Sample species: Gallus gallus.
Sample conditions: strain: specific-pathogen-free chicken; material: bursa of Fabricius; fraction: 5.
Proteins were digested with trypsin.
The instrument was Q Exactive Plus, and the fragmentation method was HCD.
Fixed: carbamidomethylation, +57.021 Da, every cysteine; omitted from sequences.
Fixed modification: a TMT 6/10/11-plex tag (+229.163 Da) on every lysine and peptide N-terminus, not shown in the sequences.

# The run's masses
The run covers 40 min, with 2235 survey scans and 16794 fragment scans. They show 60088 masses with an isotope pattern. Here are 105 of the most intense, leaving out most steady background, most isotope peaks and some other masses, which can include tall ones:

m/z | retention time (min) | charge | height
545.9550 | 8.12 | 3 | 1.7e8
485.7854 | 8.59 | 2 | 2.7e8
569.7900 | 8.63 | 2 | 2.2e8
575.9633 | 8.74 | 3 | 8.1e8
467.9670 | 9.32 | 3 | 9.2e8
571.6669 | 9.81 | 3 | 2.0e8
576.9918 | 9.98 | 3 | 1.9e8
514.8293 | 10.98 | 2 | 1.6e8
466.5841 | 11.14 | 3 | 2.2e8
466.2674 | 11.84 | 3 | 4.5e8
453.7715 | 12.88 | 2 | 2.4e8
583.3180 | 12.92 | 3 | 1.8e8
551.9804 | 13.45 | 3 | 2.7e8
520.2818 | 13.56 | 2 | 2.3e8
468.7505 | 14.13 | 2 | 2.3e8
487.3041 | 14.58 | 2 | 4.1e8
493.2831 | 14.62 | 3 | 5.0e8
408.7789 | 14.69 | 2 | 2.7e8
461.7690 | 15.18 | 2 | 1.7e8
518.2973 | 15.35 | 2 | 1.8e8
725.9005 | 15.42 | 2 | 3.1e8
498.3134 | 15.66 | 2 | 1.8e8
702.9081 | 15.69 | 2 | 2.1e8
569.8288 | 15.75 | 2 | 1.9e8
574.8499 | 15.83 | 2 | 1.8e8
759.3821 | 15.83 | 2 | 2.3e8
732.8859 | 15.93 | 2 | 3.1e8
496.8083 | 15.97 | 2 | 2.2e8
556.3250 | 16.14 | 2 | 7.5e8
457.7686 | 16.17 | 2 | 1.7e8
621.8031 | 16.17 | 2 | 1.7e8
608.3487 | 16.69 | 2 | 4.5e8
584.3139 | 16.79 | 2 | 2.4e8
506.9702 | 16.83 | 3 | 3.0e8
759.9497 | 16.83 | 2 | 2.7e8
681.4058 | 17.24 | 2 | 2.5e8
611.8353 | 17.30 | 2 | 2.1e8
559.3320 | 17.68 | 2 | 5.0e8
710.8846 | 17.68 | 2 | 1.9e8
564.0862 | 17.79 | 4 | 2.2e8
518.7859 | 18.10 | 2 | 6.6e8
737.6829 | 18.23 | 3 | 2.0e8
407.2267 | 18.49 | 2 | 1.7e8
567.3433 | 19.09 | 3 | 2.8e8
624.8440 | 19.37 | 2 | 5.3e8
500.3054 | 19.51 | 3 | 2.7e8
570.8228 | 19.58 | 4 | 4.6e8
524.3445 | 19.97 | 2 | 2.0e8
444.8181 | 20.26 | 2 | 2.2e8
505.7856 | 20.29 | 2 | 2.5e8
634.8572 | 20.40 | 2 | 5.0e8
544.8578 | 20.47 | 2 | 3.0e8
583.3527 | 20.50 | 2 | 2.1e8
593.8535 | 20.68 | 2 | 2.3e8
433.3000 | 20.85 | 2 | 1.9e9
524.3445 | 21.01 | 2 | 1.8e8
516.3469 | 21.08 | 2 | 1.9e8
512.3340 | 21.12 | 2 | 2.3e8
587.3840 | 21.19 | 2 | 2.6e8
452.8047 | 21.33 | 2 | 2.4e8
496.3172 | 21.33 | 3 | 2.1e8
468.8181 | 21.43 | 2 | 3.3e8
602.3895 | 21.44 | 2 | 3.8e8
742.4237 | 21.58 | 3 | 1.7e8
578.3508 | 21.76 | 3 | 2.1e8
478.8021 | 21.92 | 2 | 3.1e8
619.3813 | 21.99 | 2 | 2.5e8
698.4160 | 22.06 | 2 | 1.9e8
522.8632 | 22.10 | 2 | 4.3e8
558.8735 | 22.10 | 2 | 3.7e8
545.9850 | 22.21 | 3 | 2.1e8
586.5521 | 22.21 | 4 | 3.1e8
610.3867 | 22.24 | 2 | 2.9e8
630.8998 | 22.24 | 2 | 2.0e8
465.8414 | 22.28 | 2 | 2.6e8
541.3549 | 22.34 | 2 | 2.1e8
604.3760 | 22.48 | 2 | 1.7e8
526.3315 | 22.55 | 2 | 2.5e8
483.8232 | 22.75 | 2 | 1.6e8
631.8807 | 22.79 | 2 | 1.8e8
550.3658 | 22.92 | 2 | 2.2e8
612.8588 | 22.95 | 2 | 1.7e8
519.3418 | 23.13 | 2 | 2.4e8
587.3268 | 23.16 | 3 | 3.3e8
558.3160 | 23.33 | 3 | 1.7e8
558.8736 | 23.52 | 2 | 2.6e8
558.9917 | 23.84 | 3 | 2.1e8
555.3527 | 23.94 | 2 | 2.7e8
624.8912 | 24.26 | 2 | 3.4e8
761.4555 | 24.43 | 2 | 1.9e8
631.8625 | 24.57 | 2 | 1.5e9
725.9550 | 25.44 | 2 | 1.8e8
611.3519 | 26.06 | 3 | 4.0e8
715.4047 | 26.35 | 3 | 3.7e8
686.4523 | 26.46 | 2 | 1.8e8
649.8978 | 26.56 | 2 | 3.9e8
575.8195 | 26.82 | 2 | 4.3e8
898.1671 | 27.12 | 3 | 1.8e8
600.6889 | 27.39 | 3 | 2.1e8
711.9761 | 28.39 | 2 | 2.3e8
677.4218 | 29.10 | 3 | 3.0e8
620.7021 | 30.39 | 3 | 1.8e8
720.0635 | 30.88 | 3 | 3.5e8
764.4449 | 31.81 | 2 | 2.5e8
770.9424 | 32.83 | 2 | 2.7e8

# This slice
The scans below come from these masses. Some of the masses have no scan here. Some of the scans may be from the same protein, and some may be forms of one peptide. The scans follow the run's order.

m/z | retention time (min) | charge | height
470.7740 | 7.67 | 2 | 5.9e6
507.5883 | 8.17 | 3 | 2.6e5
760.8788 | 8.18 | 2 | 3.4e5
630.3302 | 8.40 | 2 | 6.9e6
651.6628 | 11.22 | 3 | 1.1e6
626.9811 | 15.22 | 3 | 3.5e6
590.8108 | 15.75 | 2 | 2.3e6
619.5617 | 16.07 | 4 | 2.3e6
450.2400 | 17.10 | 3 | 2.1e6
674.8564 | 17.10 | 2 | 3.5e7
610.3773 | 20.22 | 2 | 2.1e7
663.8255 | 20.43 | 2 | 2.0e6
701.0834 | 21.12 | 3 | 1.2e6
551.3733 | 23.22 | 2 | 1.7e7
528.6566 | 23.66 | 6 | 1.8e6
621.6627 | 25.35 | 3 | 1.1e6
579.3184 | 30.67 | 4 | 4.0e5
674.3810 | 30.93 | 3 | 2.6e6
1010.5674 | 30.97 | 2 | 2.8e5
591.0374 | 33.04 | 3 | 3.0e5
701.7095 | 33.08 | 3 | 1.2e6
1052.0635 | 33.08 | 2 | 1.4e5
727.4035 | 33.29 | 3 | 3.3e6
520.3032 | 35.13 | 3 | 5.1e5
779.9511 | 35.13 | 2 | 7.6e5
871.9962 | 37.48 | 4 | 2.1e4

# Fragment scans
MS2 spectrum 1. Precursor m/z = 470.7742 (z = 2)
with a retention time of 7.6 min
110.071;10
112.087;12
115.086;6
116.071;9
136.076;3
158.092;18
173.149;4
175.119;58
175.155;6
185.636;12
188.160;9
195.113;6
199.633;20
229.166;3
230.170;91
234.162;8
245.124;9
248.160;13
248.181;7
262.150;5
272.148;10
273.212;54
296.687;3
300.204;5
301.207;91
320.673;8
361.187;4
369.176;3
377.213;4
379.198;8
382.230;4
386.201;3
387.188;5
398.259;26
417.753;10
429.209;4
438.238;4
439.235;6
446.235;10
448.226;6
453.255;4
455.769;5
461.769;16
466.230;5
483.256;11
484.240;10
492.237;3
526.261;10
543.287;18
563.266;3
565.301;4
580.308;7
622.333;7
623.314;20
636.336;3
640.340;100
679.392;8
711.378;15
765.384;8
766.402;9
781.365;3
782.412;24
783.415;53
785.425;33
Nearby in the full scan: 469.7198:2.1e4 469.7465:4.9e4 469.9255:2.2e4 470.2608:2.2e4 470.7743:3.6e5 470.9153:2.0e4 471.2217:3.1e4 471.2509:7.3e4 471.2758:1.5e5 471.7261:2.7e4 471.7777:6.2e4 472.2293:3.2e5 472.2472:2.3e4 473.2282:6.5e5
Candidates:
  APPPSSR	0.60
Protein: Histone deacetylase complex subunit SAP18 (chSAP18, Q90ZH5), if the peptide is right
Marked peaks: y6 (640.340), b1 (301.207), intact tag (230.170), y1 (175.119), a1 (273.212), b2 (398.259), y6-NH3 (623.314), y1-NH3 (158.092), y5 (543.287), precursor-H2O^2 (461.769), Imm-R-NH3 (112.087), y5-NH3 (526.261), y4 (446.235), y5^2 (272.148), y2-NH3 (245.124), y6^2 (320.673), int. PPPS (379.198), b5 (679.392), y6-H2O (622.333), int. PP (195.113), int. PPPSS (466.230), y2 (262.150), y4-NH3 (429.209), int. PPSS (369.176)

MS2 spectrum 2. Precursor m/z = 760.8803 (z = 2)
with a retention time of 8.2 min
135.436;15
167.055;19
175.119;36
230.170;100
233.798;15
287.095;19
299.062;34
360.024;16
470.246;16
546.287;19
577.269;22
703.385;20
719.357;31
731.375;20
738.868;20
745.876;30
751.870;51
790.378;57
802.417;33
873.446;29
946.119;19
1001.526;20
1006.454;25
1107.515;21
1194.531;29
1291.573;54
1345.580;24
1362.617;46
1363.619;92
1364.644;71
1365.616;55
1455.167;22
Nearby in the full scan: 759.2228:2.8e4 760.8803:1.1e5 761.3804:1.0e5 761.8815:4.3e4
Candidates:
  PSTSEAAAGGSGGSR	0.99
Protein: Cyclin dependent kinase 13 (CDK13, A0A8V0Z3K4)
Marked peaks: intact tag (230.170), y10 (790.378), precursor-H2O^2 (751.870), y1 (175.119), b6 (802.417), y9 (719.357), y14 (1194.531), b7 (873.446), y12 (1006.454), y7 (577.269), y13 (1107.515), a5 (703.385), b9 (1001.526), b5 (731.375)

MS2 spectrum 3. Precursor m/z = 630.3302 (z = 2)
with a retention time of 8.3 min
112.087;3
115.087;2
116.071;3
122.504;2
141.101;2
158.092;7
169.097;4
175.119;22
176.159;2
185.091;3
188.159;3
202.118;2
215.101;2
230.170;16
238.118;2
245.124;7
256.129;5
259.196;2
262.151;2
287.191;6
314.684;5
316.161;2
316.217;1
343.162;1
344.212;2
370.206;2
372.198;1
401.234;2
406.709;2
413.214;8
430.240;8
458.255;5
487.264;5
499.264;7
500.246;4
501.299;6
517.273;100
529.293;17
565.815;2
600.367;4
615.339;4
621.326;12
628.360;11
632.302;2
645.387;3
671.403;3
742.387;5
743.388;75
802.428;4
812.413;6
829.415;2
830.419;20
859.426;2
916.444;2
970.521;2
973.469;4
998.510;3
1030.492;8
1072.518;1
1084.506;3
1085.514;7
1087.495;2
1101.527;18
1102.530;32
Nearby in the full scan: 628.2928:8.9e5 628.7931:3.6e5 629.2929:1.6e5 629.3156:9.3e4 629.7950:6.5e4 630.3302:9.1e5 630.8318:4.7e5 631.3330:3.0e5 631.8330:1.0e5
Candidates:
  GGGGAVDSPASR	0.99
Protein: Condensin complex subunit 2 (NCAPH, A0A8V0ZAJ5)
Marked peaks: y5 (517.273), b7 (743.388), y1 (175.119), b8 (830.419), b5 (529.293), intact tag (230.170), precursor-H2O^2 (621.326), b6 (628.360), y4-NH3 (413.214), y4 (430.240), y2-NH3 (245.124), y5-H2O (499.264), y1-NH3 (158.092), a5 (501.299), b8-H2O (812.413), b1 (287.191), b4 (458.255), int. SPA (256.129), y5-NH3 (500.246), a6 (600.367), y11 (973.469), a8 (802.428), int. PA (169.097), Imm-R-NH3 (112.087), b10 (998.510), int. SP (185.091), y2 (262.151), b2 (344.212), b3 (401.234), y6 (632.302), a1 (259.196), int. SPA-H2O (238.118), y9 (859.426), y3-NH3 (316.161), int. PA-CO (141.101), a10 (970.521), y10 (916.444), int. VD (215.101), int. GAVD (343.162), a2 (316.217)

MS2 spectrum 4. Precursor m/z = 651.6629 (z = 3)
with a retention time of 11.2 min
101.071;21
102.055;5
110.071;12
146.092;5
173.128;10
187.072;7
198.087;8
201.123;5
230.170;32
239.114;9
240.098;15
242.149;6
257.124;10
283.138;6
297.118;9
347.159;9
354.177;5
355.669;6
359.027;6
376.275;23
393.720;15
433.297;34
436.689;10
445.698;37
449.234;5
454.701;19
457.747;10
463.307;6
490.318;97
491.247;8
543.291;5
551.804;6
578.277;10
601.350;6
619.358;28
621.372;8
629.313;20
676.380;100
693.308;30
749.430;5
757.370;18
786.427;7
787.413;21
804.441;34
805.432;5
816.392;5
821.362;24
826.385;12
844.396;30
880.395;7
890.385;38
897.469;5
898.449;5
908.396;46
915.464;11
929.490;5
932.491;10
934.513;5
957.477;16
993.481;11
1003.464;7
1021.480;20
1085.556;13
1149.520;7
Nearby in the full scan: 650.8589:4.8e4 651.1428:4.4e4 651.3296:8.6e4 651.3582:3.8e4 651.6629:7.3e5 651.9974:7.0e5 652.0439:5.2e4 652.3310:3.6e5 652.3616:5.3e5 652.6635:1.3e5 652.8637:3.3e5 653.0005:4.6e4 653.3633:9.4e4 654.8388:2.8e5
Candidates:
  M(ox)GGSDQSLQQGEGGK	0.99
Protein: Signal recognition particle 19 kDa protein (SRP19, A0A8V0XT91)
Marked peaks: y5 (676.380), y3 (490.318), b7 (908.396), b7-H2O (890.385), y6 (804.441), y2 (433.297), intact tag (230.170), b7-CH4SO (844.396), b5 (693.308), y4 (619.358), b6 (821.362), y1 (376.275), Imm-Q (101.071), y6-NH3 (787.413), b8 (1021.480), b6-CH4SO (757.370), b8-CH4SO (957.477), y6-H2O^2 (393.720), a8 (993.481), y7-NH3 (915.464), y7-H2O^2 (457.747), int. QQ (257.124), b4 (578.277), y7 (932.491), int. SL-CO (173.128), b3 (491.247), y6-H2O (786.427), a7 (880.395), int. GE (187.072), b8-H2O (1003.464), int. LQ (242.149), y4-H2O (601.350), int. SL (201.123), Imm-E (102.055)

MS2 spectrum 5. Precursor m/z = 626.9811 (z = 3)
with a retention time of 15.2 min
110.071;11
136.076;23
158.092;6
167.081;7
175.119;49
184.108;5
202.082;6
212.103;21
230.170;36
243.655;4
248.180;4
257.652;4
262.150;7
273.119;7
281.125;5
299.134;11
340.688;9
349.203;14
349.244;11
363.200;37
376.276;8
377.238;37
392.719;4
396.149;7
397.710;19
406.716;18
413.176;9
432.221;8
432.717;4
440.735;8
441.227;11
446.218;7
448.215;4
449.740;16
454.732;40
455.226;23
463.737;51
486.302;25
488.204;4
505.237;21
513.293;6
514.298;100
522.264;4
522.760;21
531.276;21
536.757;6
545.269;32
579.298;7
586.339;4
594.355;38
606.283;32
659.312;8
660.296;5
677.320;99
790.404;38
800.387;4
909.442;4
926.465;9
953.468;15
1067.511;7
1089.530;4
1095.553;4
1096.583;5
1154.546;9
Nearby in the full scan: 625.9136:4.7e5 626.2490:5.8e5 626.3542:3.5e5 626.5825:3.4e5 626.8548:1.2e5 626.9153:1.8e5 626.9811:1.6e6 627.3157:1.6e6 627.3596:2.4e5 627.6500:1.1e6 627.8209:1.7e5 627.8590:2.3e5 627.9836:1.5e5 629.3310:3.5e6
Candidates:
  FHPNSNYIATGSADR	0.99
Protein: Transcription initiation factor TFIID subunit 5 (TAF5, Q5F3I7)
Marked peaks: b2 (514.298), y7 (677.320), b6^2 (463.737), y1 (175.119), b6-H2O^2 (454.732), y8 (790.404), b1 (377.238), b4^2 (363.200), intact tag (230.170), b7^2 (545.269), y6 (606.283), a2 (486.302), b6-NH3^2 (455.226), Imm-Y (136.076), int. PN (212.103), y5 (505.237), b5-H2O^2 (397.710), b5^2 (406.716), y9 (953.468), a1 (349.244), Imm-H (110.071), int. PNS (299.134), int. PNSN (413.176), b6 (926.465), y11 (1154.546), y7-H2O (659.312), y2-NH3 (273.119), y10 (1067.511), y1-NH3 (158.092), int. NS (202.082), b7-NH3^2 (536.757), int. PN-CO (184.108), y7-NH3 (660.296), int. PNS-H2O (281.125), y4 (448.215), b2^2 (257.652), b7 (1089.530), b6-NH3 (909.442)

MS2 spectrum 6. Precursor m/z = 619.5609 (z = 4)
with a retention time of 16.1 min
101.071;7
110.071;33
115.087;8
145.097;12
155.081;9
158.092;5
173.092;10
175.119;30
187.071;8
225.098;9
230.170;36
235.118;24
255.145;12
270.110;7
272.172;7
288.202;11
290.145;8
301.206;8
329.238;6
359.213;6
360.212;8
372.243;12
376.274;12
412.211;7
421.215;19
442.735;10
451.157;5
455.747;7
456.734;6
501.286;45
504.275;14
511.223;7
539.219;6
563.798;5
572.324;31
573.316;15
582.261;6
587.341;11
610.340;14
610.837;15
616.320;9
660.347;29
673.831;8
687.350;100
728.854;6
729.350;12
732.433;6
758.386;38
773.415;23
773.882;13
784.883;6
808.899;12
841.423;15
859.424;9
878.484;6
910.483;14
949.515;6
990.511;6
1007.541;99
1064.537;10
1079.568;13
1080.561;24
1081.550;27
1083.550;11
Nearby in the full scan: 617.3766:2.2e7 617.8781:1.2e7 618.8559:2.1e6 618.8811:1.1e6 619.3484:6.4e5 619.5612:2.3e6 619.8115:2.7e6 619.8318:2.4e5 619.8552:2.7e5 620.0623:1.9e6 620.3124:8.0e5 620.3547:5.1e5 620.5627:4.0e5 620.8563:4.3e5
Candidates:
  AAEADATAAQDSHPHLSGPFPR	0.99
Protein: Multifunctional protein CAD (CAD, A0A8V0Y227)
Marked peaks: b5 (687.350), y9 (1007.541), b3 (501.286), b6 (758.386), intact tag (230.170), Imm-H (110.071), b4 (572.324), y1 (175.119), y6 (660.347), int. HP (235.118), b7-H2O (841.423), y5 (573.316), y8 (910.483), y9^2 (504.275), y15^2 (808.899), y2-NH3 (255.145), int. AT-CO (145.097), b2 (372.243), y13-NH3^2 (729.350), int. AT (173.092), int. GP (155.081), y11^2 (616.320), int. SH (225.098), int. AD (187.071), b1 (301.206), y12^2 (673.831), y8^2 (455.747), y2 (272.172), Imm-Q (101.071), y13-H2O^2 (728.854), y9-NH3 (990.511), y10-H2O^2 (563.798), y1-NH3 (158.092)

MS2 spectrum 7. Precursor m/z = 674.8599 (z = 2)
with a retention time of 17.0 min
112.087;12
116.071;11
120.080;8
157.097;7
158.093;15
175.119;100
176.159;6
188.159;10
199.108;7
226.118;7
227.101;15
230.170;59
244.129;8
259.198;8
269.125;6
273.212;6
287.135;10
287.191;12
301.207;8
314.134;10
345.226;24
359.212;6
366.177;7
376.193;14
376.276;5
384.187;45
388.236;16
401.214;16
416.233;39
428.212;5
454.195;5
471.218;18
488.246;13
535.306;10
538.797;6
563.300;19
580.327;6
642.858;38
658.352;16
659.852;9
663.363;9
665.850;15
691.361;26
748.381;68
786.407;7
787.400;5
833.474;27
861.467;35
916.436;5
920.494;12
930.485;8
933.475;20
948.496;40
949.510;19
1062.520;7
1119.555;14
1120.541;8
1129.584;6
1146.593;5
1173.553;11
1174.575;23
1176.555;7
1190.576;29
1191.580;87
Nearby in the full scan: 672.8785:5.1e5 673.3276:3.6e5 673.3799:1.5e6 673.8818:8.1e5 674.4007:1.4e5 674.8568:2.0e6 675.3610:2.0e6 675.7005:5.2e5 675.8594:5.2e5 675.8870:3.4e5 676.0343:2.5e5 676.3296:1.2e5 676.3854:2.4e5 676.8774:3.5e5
Candidates:
  GEFQGISPER	0.99
Protein: Dolichyl-diphosphooligosaccharide--protein glycosyltransferase subunit DAD1 (DAD1, O13113)
Marked peaks: y1 (175.119), b5 (748.381), intact tag (230.170), y3-NH3 (384.187), b7 (948.496), b2 (416.233), b6 (861.467), a6 (833.474), b4 (691.361), y8 (933.475), b3 (563.300), y4-NH3 (471.218), a2 (388.236), y6 (658.352), y3 (401.214), precursor-H2O^2 (665.850), int. PE (227.101), y1-NH3 (158.093), y4 (488.246), b1 (287.191), Imm-R-NH3 (112.087), int. SPE (314.134), y2-NH3 (287.135), a3 (535.306), a4 (663.363), a1 (259.198), Imm-F (120.080), b7-H2O (930.485), y7 (786.407), y9 (1062.520), int. PE-CO (199.108)

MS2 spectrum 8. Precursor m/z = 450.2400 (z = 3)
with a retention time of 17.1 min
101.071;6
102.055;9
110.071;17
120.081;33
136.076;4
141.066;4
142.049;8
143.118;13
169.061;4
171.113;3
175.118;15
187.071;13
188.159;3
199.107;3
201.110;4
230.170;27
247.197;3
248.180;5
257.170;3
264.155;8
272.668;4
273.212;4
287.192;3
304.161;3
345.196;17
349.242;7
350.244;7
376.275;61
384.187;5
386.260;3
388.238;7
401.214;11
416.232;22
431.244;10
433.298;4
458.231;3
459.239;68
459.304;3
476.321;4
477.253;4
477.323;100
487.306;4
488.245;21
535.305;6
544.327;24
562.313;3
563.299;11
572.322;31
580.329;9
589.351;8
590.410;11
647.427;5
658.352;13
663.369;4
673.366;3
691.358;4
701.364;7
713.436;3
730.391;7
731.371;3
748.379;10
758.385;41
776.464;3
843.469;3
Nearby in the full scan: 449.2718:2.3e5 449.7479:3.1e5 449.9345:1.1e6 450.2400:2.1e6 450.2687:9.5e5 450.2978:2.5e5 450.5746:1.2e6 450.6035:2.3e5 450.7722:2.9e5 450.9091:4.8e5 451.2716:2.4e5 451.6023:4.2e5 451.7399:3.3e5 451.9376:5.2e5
The same neutral mass as scan 7, at another charge and at about the same time. Shared peaks include scan 7's b2, b3, b4, b5, y1, y3, y4 and y6.
Candidates:
  GEFQGISPER	0.99
Protein: Dolichyl-diphosphooligosaccharide--protein glycosyltransferase subunit DAD1 (DAD1, O13113)
Marked peaks: Imm-F (120.081), intact tag (230.170), b2 (416.232), y4 (488.245), y1 (175.118), y6 (658.352), y3 (401.214), b3 (563.299), b5 (748.379), Imm-E (102.055), a2 (388.238), a3 (535.305), Imm-Q (101.071), y3-NH3 (384.187), a4 (663.369), b4 (691.358), y3^2 (201.110), y2 (304.161), y8-H2O^2 (458.231), b1 (287.192)

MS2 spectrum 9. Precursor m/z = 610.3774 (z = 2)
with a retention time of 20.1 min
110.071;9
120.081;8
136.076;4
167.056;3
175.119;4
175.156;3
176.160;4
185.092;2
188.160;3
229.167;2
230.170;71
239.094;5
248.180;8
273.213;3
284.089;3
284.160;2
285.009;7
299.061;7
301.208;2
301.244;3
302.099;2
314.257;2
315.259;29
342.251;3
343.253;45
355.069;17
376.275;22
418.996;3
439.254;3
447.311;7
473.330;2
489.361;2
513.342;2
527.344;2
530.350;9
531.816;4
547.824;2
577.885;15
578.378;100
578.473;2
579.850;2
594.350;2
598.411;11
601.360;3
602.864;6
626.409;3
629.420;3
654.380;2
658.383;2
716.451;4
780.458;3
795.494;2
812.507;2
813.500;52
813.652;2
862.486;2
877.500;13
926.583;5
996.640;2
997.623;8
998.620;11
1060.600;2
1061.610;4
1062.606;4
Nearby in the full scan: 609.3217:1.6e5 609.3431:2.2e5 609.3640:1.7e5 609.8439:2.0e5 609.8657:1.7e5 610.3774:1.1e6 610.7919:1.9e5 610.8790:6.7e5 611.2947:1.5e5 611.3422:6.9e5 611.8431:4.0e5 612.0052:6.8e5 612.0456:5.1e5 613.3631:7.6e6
Candidates:
  LPSVM(ox)AK	0.99
Protein: Condensin complex subunit 2 (NCAPH, A0A8V0ZAJ5)
Marked peaks: precursor-CH4SO^2 (578.378), intact tag (230.170), y6-CH4SO (813.500), b1 (343.253), a1 (315.259), y1 (376.275), y6 (877.500), a4 (598.411), y3-CH4SO (530.350), y2 (447.311), y5-CH4SO (716.451), b4 (626.409), y6^2 (439.254), y5 (780.458), y4-CH4SO (629.420), b3 (527.344), y3 (594.350), int. PSV (284.160)

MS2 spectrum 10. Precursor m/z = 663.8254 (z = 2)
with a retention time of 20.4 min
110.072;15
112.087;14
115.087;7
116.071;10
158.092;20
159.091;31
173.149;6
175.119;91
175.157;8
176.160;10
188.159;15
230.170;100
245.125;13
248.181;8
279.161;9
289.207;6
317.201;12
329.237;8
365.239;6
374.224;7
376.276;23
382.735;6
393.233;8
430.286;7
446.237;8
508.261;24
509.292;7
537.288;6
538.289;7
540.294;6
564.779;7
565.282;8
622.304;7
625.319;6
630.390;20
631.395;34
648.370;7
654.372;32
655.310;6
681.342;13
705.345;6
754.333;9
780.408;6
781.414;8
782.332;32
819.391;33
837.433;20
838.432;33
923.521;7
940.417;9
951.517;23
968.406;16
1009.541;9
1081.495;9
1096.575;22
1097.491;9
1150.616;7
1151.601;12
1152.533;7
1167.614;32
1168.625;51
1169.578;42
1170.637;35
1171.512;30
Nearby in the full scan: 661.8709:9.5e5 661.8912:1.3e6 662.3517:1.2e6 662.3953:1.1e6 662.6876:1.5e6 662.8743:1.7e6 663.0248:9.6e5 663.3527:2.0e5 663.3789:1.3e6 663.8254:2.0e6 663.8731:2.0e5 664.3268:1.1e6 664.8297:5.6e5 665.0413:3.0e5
Candidates:
  YDNCWLAR	0.99
Protein: Phosphoenolpyruvate carboxykinase [GTP], mitochondrial (PCK2, P21642)
Marked peaks: intact tag (230.170), y1 (175.119), y6 (819.391), b4 (782.332), Imm-W (159.091), b2 (508.261), y1-NH3 (158.092), b5 (968.406), Imm-R-NH3 (112.087), a4 (754.333), b6 (1081.495), a5 (940.417), b1 (393.233), b3 (622.304), b7 (1152.533), a1 (365.239), precursor-NH3^2 (655.310), y5 (705.345)

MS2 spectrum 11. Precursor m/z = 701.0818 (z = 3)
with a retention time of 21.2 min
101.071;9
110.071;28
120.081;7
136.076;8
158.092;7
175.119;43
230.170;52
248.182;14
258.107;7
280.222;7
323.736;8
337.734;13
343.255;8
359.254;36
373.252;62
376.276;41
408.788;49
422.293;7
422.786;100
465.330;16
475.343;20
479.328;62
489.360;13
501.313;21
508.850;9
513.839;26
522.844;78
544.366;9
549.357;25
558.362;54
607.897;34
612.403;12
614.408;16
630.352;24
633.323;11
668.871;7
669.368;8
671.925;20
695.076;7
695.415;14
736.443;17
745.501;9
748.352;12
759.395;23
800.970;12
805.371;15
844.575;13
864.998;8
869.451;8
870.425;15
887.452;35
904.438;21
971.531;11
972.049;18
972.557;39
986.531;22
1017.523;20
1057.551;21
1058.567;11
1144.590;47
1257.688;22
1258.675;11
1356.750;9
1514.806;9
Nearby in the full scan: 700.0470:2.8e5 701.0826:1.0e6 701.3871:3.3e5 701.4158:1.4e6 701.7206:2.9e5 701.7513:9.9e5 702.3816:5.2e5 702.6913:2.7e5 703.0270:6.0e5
Candidates:
  KSAVISAVQEEQVVR	0.99
Protein: Protein RRP5 homolog (PDCD11, A0A8V0ZNQ3)
Marked peaks: b4^2 (422.786), b6^2 (522.844), y3 (373.252), b5^2 (479.328), b7^2 (558.362), intact tag (230.170), y10 (1144.590), y1 (175.119), y7 (887.452), b8^2 (607.897), b6-H2O^2 (513.839), b7-H2O^2 (549.357), y5 (630.352), y6 (759.395), y11 (1257.688), y8 (986.531), y9 (1057.551), y4 (501.313), b9^2 (671.925), b10^2 (736.443), y7-NH3 (870.425), precursor-NH3^3 (695.415), b2^2 (337.734), b4 (844.575), b11^2 (800.970), b3 (745.501), Imm-Q (101.071), y14 (1514.806), y12 (1356.750), b12^2 (864.998), y7-H2O (869.451), y1-NH3 (158.092), int. QE (258.107), precursor-H2O^3 (695.076)

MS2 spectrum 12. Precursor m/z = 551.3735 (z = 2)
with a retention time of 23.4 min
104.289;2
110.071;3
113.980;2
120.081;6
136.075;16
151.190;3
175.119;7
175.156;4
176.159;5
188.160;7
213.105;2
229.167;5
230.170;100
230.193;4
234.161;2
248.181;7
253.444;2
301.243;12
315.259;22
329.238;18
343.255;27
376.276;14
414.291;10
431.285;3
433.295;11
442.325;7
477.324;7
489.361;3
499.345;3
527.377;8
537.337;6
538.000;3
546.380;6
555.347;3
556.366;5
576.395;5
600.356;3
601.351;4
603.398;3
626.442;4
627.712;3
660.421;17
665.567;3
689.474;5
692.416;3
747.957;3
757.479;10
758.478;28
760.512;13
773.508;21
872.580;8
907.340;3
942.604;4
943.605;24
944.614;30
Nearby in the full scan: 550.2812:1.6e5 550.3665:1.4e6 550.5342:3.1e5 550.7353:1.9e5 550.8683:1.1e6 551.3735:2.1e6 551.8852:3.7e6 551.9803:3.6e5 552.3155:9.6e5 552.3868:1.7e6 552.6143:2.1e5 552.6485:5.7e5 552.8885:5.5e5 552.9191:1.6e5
Candidates:
  VLGGLGK	0.99
Protein: Condensin complex subunit 2 (NCAPH, A0A8V0ZAJ5)
Marked peaks: intact tag (230.170), y6 (773.508), b1 (329.238), y5 (660.421), y1 (376.276), a1 (301.243), y2 (433.295), b2 (442.325), y3 (546.380), b4 (556.366), y4 (603.398), b3 (499.345)

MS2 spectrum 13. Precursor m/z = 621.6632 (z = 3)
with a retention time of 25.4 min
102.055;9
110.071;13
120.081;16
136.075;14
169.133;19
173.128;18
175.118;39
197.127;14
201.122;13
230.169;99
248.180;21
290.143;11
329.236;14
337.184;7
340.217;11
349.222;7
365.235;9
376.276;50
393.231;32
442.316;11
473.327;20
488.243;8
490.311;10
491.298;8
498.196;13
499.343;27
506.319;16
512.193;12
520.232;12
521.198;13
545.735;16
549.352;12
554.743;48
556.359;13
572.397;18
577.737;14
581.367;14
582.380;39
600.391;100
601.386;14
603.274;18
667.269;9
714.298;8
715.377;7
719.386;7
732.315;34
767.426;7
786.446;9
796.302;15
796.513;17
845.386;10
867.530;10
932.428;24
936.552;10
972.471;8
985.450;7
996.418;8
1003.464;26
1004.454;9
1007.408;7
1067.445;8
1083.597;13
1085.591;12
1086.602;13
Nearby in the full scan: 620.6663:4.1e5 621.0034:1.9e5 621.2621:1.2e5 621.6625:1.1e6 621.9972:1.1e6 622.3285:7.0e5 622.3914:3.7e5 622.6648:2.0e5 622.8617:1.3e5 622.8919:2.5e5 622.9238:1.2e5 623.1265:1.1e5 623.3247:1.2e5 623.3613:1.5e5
Candidates:
  VLGTPVASIEM(ox)TEDR	0.99
Protein: Multifunctional protein CAD (CAD, A0A8V0Y227)
Marked peaks: b4 (600.391), intact tag (230.169), y1 (175.118), b4-H2O (582.380), b3 (499.343), y9-CH4SO (1003.464), y8-CH4SO (932.428), b6 (796.513), y6 (796.302), b1 (329.236), y4 (520.232), y2 (290.143), b2 (442.316), b7 (867.530), b8-H2O (936.552), Imm-E (102.055), y5 (667.269), y8 (996.418), y9 (1067.445)

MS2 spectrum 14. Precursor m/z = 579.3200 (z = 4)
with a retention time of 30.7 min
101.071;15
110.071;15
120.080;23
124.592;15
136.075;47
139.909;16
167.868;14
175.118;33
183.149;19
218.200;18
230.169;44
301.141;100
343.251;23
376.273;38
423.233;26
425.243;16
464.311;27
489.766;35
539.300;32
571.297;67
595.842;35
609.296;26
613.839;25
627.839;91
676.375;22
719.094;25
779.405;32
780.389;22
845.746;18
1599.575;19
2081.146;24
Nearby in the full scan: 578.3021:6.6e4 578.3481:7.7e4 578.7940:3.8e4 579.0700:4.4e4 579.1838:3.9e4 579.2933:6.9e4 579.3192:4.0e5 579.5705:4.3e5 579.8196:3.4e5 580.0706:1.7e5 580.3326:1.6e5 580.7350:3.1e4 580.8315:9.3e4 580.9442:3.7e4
Candidates:
  M(ox)DKEYLPIAGLADFTR	0.99
Protein: Aspartate aminotransferase, mitochondrial (GOT2, P00508)
Marked peaks: b6^2 (627.839), b5^2 (571.297), Imm-Y (136.075), intact tag (230.169), b4^2 (489.766), y1 (175.118), y7 (779.405), y3 (423.233), y5 (609.296), Imm-F (120.080), b7^2 (676.375), b3^2 (425.243)

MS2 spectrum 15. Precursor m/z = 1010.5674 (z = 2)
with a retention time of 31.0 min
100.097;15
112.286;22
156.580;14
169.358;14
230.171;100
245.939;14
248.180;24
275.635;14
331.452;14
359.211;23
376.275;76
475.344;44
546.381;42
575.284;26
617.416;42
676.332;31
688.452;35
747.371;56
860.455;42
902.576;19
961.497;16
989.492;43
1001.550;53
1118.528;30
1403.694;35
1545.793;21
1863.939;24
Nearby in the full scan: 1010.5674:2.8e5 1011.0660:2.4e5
Candidates:
  ESETALEETLAAAVK	0.99
Protein: Protein RRP5 homolog (PDCD11, A0A8V0ZNQ3)
Marked peaks: intact tag (230.171), y1 (376.275), b5 (747.371), precursor-H2O^2 (1001.550), y2 (475.344), b7 (989.492), y4 (617.416), b6 (860.455), y3 (546.381), b11 (1403.694), y5 (688.452), b4 (676.332), b8 (1118.528), b3 (575.284), b1 (359.211), b13 (1545.793), y7 (902.576), a7 (961.497)

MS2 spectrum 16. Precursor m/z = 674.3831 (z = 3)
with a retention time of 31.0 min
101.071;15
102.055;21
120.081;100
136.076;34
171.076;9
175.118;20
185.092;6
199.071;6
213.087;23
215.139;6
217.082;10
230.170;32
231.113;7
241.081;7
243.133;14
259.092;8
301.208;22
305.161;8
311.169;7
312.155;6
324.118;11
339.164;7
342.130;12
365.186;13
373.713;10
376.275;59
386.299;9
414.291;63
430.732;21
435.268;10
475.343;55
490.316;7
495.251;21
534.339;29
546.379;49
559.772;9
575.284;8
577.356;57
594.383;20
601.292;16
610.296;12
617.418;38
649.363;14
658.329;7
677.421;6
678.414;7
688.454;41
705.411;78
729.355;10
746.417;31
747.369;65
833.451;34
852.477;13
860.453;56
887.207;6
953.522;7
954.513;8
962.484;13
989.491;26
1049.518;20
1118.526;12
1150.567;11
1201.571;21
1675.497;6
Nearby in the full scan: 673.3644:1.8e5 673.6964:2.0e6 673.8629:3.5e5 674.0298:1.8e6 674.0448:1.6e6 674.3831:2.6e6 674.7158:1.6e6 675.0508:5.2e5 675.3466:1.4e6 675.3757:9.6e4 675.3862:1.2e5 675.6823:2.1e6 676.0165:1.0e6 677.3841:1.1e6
Candidates:
  ESETALEETLAAAVK picked at isotope +1	0.90
Protein: Protein RRP5 homolog (PDCD11, A0A8V0ZNQ3)
Marked peaks: b5 (747.369), y1 (376.275), b6 (860.453), y2 (475.343), y3 (546.379), y5 (688.454), y4 (617.418), intact tag (230.170), b7 (989.491), Imm-E (102.055), b9-H2O (1201.571), b5-H2O (729.355), b3 (575.284)

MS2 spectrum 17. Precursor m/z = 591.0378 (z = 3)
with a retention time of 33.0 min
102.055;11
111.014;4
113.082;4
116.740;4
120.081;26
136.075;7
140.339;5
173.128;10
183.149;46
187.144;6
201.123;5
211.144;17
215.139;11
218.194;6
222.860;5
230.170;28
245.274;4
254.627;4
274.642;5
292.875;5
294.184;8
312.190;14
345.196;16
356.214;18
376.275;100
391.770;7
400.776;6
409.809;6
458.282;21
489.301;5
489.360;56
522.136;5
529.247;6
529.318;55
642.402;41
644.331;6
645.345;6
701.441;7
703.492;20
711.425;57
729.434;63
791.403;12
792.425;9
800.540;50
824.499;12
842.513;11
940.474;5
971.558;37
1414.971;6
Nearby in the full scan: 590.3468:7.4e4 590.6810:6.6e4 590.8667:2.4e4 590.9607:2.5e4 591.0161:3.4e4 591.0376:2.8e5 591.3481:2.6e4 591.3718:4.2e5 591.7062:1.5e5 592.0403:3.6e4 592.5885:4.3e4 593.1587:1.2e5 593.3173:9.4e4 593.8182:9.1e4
Candidates:
  DIAISIEPLTIK	0.99
Protein: Protein RRP5 homolog (PDCD11, A0A8V0ZNQ3)
Marked peaks: y1 (376.275), b5 (729.434), b5-H2O (711.425), y2 (489.360), b3 (529.318), y5 (800.540), int. PL-CO (183.149), b4 (642.402), b7 (971.558), intact tag (230.170), b2 (458.282), y4 (703.492), int. PL (211.144), b1 (345.196), int. PLT (312.190), b6-H2O (824.499), int. LT (215.139), Imm-E (102.055), b6 (842.513), int. IS-CO (173.128), y5-H2O^2 (391.770), a5 (701.441), y5^2 (400.776), int. LT-CO (187.144), int. IS (201.123)

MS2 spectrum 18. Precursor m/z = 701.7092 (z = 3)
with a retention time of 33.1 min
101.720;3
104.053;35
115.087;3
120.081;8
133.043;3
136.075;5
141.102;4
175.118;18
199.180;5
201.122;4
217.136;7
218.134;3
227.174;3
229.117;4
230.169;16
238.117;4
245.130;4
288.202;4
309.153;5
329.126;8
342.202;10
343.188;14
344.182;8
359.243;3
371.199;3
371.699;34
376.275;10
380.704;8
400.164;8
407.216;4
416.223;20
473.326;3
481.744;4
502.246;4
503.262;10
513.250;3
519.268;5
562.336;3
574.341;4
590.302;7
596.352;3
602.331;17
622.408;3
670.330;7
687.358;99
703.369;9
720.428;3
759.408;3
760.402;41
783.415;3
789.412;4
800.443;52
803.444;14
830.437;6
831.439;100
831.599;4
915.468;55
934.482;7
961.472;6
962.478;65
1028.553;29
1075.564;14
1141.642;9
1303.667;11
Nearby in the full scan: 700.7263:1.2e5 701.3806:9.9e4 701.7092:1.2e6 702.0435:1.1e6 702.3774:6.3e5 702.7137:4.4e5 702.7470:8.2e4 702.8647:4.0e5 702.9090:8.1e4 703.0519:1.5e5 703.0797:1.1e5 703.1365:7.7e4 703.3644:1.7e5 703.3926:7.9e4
Candidates:
  ESGVTGAMLLDLPACALR	0.99
Protein: Deoxynucleoside triphosphate triphosphohydrolase SAMHD1 (SAMHD1, Q5ZJL9)
Marked peaks: b7 (831.439), y6 (687.358), b8 (962.478), y8 (915.468), y7 (800.443), b6 (760.402), Imm-M (104.053), y9 (1028.553), y1 (175.118), b4 (602.331), intact tag (230.169), b9 (1075.564), a7 (803.444), b11 (1303.667), int. LLD (342.202), b3 (503.262), y10 (1141.642), y6^2 (344.182), int. PAC (329.126), int. PACA (400.164), y6-NH3 (670.330), int. ML-CO (217.136), a8 (934.482), y5 (590.302), int. LL-CO (199.180), y4 (519.268), int. ML (245.130), y2 (288.202), a4 (574.341), int. VT (201.122), int. LD (229.117), y4-NH3 (502.246), int. PACAL (513.250), int. LL (227.174), y7-NH3 (783.415), y3 (359.243), Imm-C(cam) (133.043)

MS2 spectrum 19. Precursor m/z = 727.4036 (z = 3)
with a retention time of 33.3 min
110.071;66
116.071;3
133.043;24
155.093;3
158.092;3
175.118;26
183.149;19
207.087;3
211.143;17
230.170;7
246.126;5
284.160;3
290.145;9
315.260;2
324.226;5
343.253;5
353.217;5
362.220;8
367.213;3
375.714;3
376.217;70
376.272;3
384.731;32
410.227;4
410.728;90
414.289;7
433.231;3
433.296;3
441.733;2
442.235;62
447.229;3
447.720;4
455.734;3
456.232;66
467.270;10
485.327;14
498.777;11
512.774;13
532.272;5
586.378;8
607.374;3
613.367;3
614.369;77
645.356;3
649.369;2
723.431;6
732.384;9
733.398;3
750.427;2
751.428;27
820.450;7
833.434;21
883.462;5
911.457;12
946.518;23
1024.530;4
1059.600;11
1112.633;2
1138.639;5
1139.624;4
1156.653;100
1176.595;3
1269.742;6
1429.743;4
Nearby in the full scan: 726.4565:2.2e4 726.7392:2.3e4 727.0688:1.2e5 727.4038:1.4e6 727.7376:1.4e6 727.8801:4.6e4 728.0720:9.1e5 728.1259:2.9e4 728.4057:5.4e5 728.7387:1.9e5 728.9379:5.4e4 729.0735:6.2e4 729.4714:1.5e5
Candidates:
  IAAEHCIPLLTSLLEDR	0.99
Protein: Exportin-4 (XPO4, Q5ZMR9)
Marked peaks: y10 (1156.653), b4 (614.369), b5^2 (376.217), Imm-H (110.071), b6^2 (456.232), b5 (751.428), y1 (175.118), Imm-C(cam) (133.043), y8 (946.518), y7 (833.434), int. IP-CO (183.149), int. IP (211.143), b3 (485.327), b7^2 (512.774), b6 (911.457), y9 (1059.600), y2 (290.145), y6 (732.384), a4 (586.378), b2 (414.289), intact tag (230.170), y11 (1269.742), a5 (723.431), a6 (883.462), int. IPL (324.226), y10-H2O (1138.639), b1 (343.253), y4 (532.272), y10-NH3 (1139.624), y5 (645.356), b6-H2O^2 (447.229), y1-NH3 (158.092), b5-H2O^2 (367.213), a1 (315.260)

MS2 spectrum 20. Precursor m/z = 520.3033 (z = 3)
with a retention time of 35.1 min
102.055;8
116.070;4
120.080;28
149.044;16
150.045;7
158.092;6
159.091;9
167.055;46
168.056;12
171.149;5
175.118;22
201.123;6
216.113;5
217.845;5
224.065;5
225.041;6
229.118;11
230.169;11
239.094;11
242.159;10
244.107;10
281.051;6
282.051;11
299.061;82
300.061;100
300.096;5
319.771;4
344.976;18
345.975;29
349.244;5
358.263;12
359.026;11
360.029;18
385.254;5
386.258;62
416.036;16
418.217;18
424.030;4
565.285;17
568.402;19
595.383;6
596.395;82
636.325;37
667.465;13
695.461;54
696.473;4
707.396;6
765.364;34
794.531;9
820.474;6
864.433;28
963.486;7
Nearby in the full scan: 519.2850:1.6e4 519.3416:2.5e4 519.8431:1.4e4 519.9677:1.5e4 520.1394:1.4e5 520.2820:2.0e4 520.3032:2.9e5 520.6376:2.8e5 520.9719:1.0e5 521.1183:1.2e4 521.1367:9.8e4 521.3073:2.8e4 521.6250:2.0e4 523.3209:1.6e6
Candidates:
  GVPLVVEAFGWR	0.99
Protein: Phosphoenolpyruvate carboxykinase [GTP], mitochondrial (PCK2, P21642)
Marked peaks: b4 (596.395), b2 (386.258), b5 (695.461), y5 (636.325), y6 (765.364), Imm-F (120.080), y7 (864.433), y1 (175.118), a4 (568.402), y3 (418.217), y4 (565.285), a5 (667.465), a2 (358.263), int. VE (229.118), intact tag (230.169), int. GW (244.107), b6 (794.531), Imm-W (159.091), Imm-E (102.055), int. VE-CO (201.123), y1-NH3 (158.092), int. GW-CO (216.113)

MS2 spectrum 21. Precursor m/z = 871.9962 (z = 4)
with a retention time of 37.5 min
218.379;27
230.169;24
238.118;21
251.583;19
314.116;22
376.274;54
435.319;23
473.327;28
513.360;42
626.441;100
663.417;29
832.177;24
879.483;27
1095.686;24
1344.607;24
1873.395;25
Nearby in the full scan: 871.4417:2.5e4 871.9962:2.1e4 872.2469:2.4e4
Candidates:
  IVALPASTLPPLPLPPTLPEDNETDSSLK picked at isotope +1	0.60
Protein: Cyclin dependent kinase 13 (CDK13, A0A8V0Z3K4), if the peptide is right
Marked peaks: b4 (626.441), y1 (376.274), b3 (513.360), y4 (663.417), y6 (879.483), intact tag (230.169), b9 (1095.686)

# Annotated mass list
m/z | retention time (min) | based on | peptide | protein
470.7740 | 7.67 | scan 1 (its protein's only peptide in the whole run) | APPPSSR (uncertain) | chSAP18, if the peptide is right (rests on one peptide)
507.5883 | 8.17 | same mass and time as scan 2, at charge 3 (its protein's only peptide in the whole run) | PSTSEAAAGGSGGSR | CDK13 (rests on one peptide)
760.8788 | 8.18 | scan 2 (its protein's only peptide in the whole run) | PSTSEAAAGGSGGSR | CDK13 (rests on one peptide)
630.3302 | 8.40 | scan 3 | GGGGAVDSPASR | NCAPH
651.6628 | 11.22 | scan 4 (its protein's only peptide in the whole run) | M(ox)GGSDQSLQQGEGGK | SRP19 (rests on one peptide)
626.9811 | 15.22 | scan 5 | FHPNSNYIATGSADR | TAF5
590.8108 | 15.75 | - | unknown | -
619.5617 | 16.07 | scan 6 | AAEADATAAQDSHPHLSGPFPR | CAD
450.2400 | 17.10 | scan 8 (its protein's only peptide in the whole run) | GEFQGISPER | DAD1 (rests on one peptide)
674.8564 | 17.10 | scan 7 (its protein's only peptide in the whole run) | GEFQGISPER | DAD1 (rests on one peptide)
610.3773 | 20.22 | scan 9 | LPSVM(ox)AK | NCAPH
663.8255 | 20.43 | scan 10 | YDNCWLAR | PCK2
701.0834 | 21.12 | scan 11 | KSAVISAVQEEQVVR | PDCD11
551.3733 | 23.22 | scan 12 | VLGGLGK | NCAPH
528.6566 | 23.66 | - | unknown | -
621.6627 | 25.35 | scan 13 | VLGTPVASIEM(ox)TEDR | CAD
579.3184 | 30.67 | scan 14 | M(ox)DKEYLPIAGLADFTR | GOT2
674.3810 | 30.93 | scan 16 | ESETALEETLAAAVK picked at isotope +1 | PDCD11
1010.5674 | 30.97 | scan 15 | ESETALEETLAAAVK | PDCD11
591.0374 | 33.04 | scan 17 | DIAISIEPLTIK | PDCD11
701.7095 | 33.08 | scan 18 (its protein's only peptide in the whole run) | ESGVTGAMLLDLPACALR | SAMHD1 (rests on one peptide)
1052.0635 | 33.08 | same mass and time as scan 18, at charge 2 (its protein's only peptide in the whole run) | ESGVTGAMLLDLPACALR | SAMHD1 (rests on one peptide)
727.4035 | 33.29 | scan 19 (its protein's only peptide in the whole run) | IAAEHCIPLLTSLLEDR | XPO4 (rests on one peptide)
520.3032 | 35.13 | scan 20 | GVPLVVEAFGWR | PCK2
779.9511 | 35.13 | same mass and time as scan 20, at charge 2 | GVPLVVEAFGWR | PCK2
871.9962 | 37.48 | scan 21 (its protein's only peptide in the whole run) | IVALPASTLPPLPLPPTLPEDNETDSSLK picked at isotope +1 (uncertain) | CDK13, if the peptide is right (rests on one peptide)

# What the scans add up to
- Scans 3, 9 and 12: 3 peptides of Condensin complex subunit 2 (NCAPH, A0A8V0ZAJ5). These scans cover residues 12-23, 162-168 and 668-674 of its 729 residues.
- Scans 6 and 13: 2 peptides of Multifunctional protein CAD (CAD, A0A8V0Y227). These scans cover residues 595-609 and 2005-2026 of its 2349 residues.
- Scans 10 and 20: 2 peptides of Phosphoenolpyruvate carboxykinase [GTP], mitochondrial (PCK2, P21642). These scans cover residues 90-97 and 459-470 of its 641 residues.
- Scans 11, 15, 16 and 17: 3 peptides of Protein RRP5 homolog (PDCD11, A0A8V0ZNQ3). These scans cover residues 100-111, 743-757 and 1047-1061 of its 1868 residues.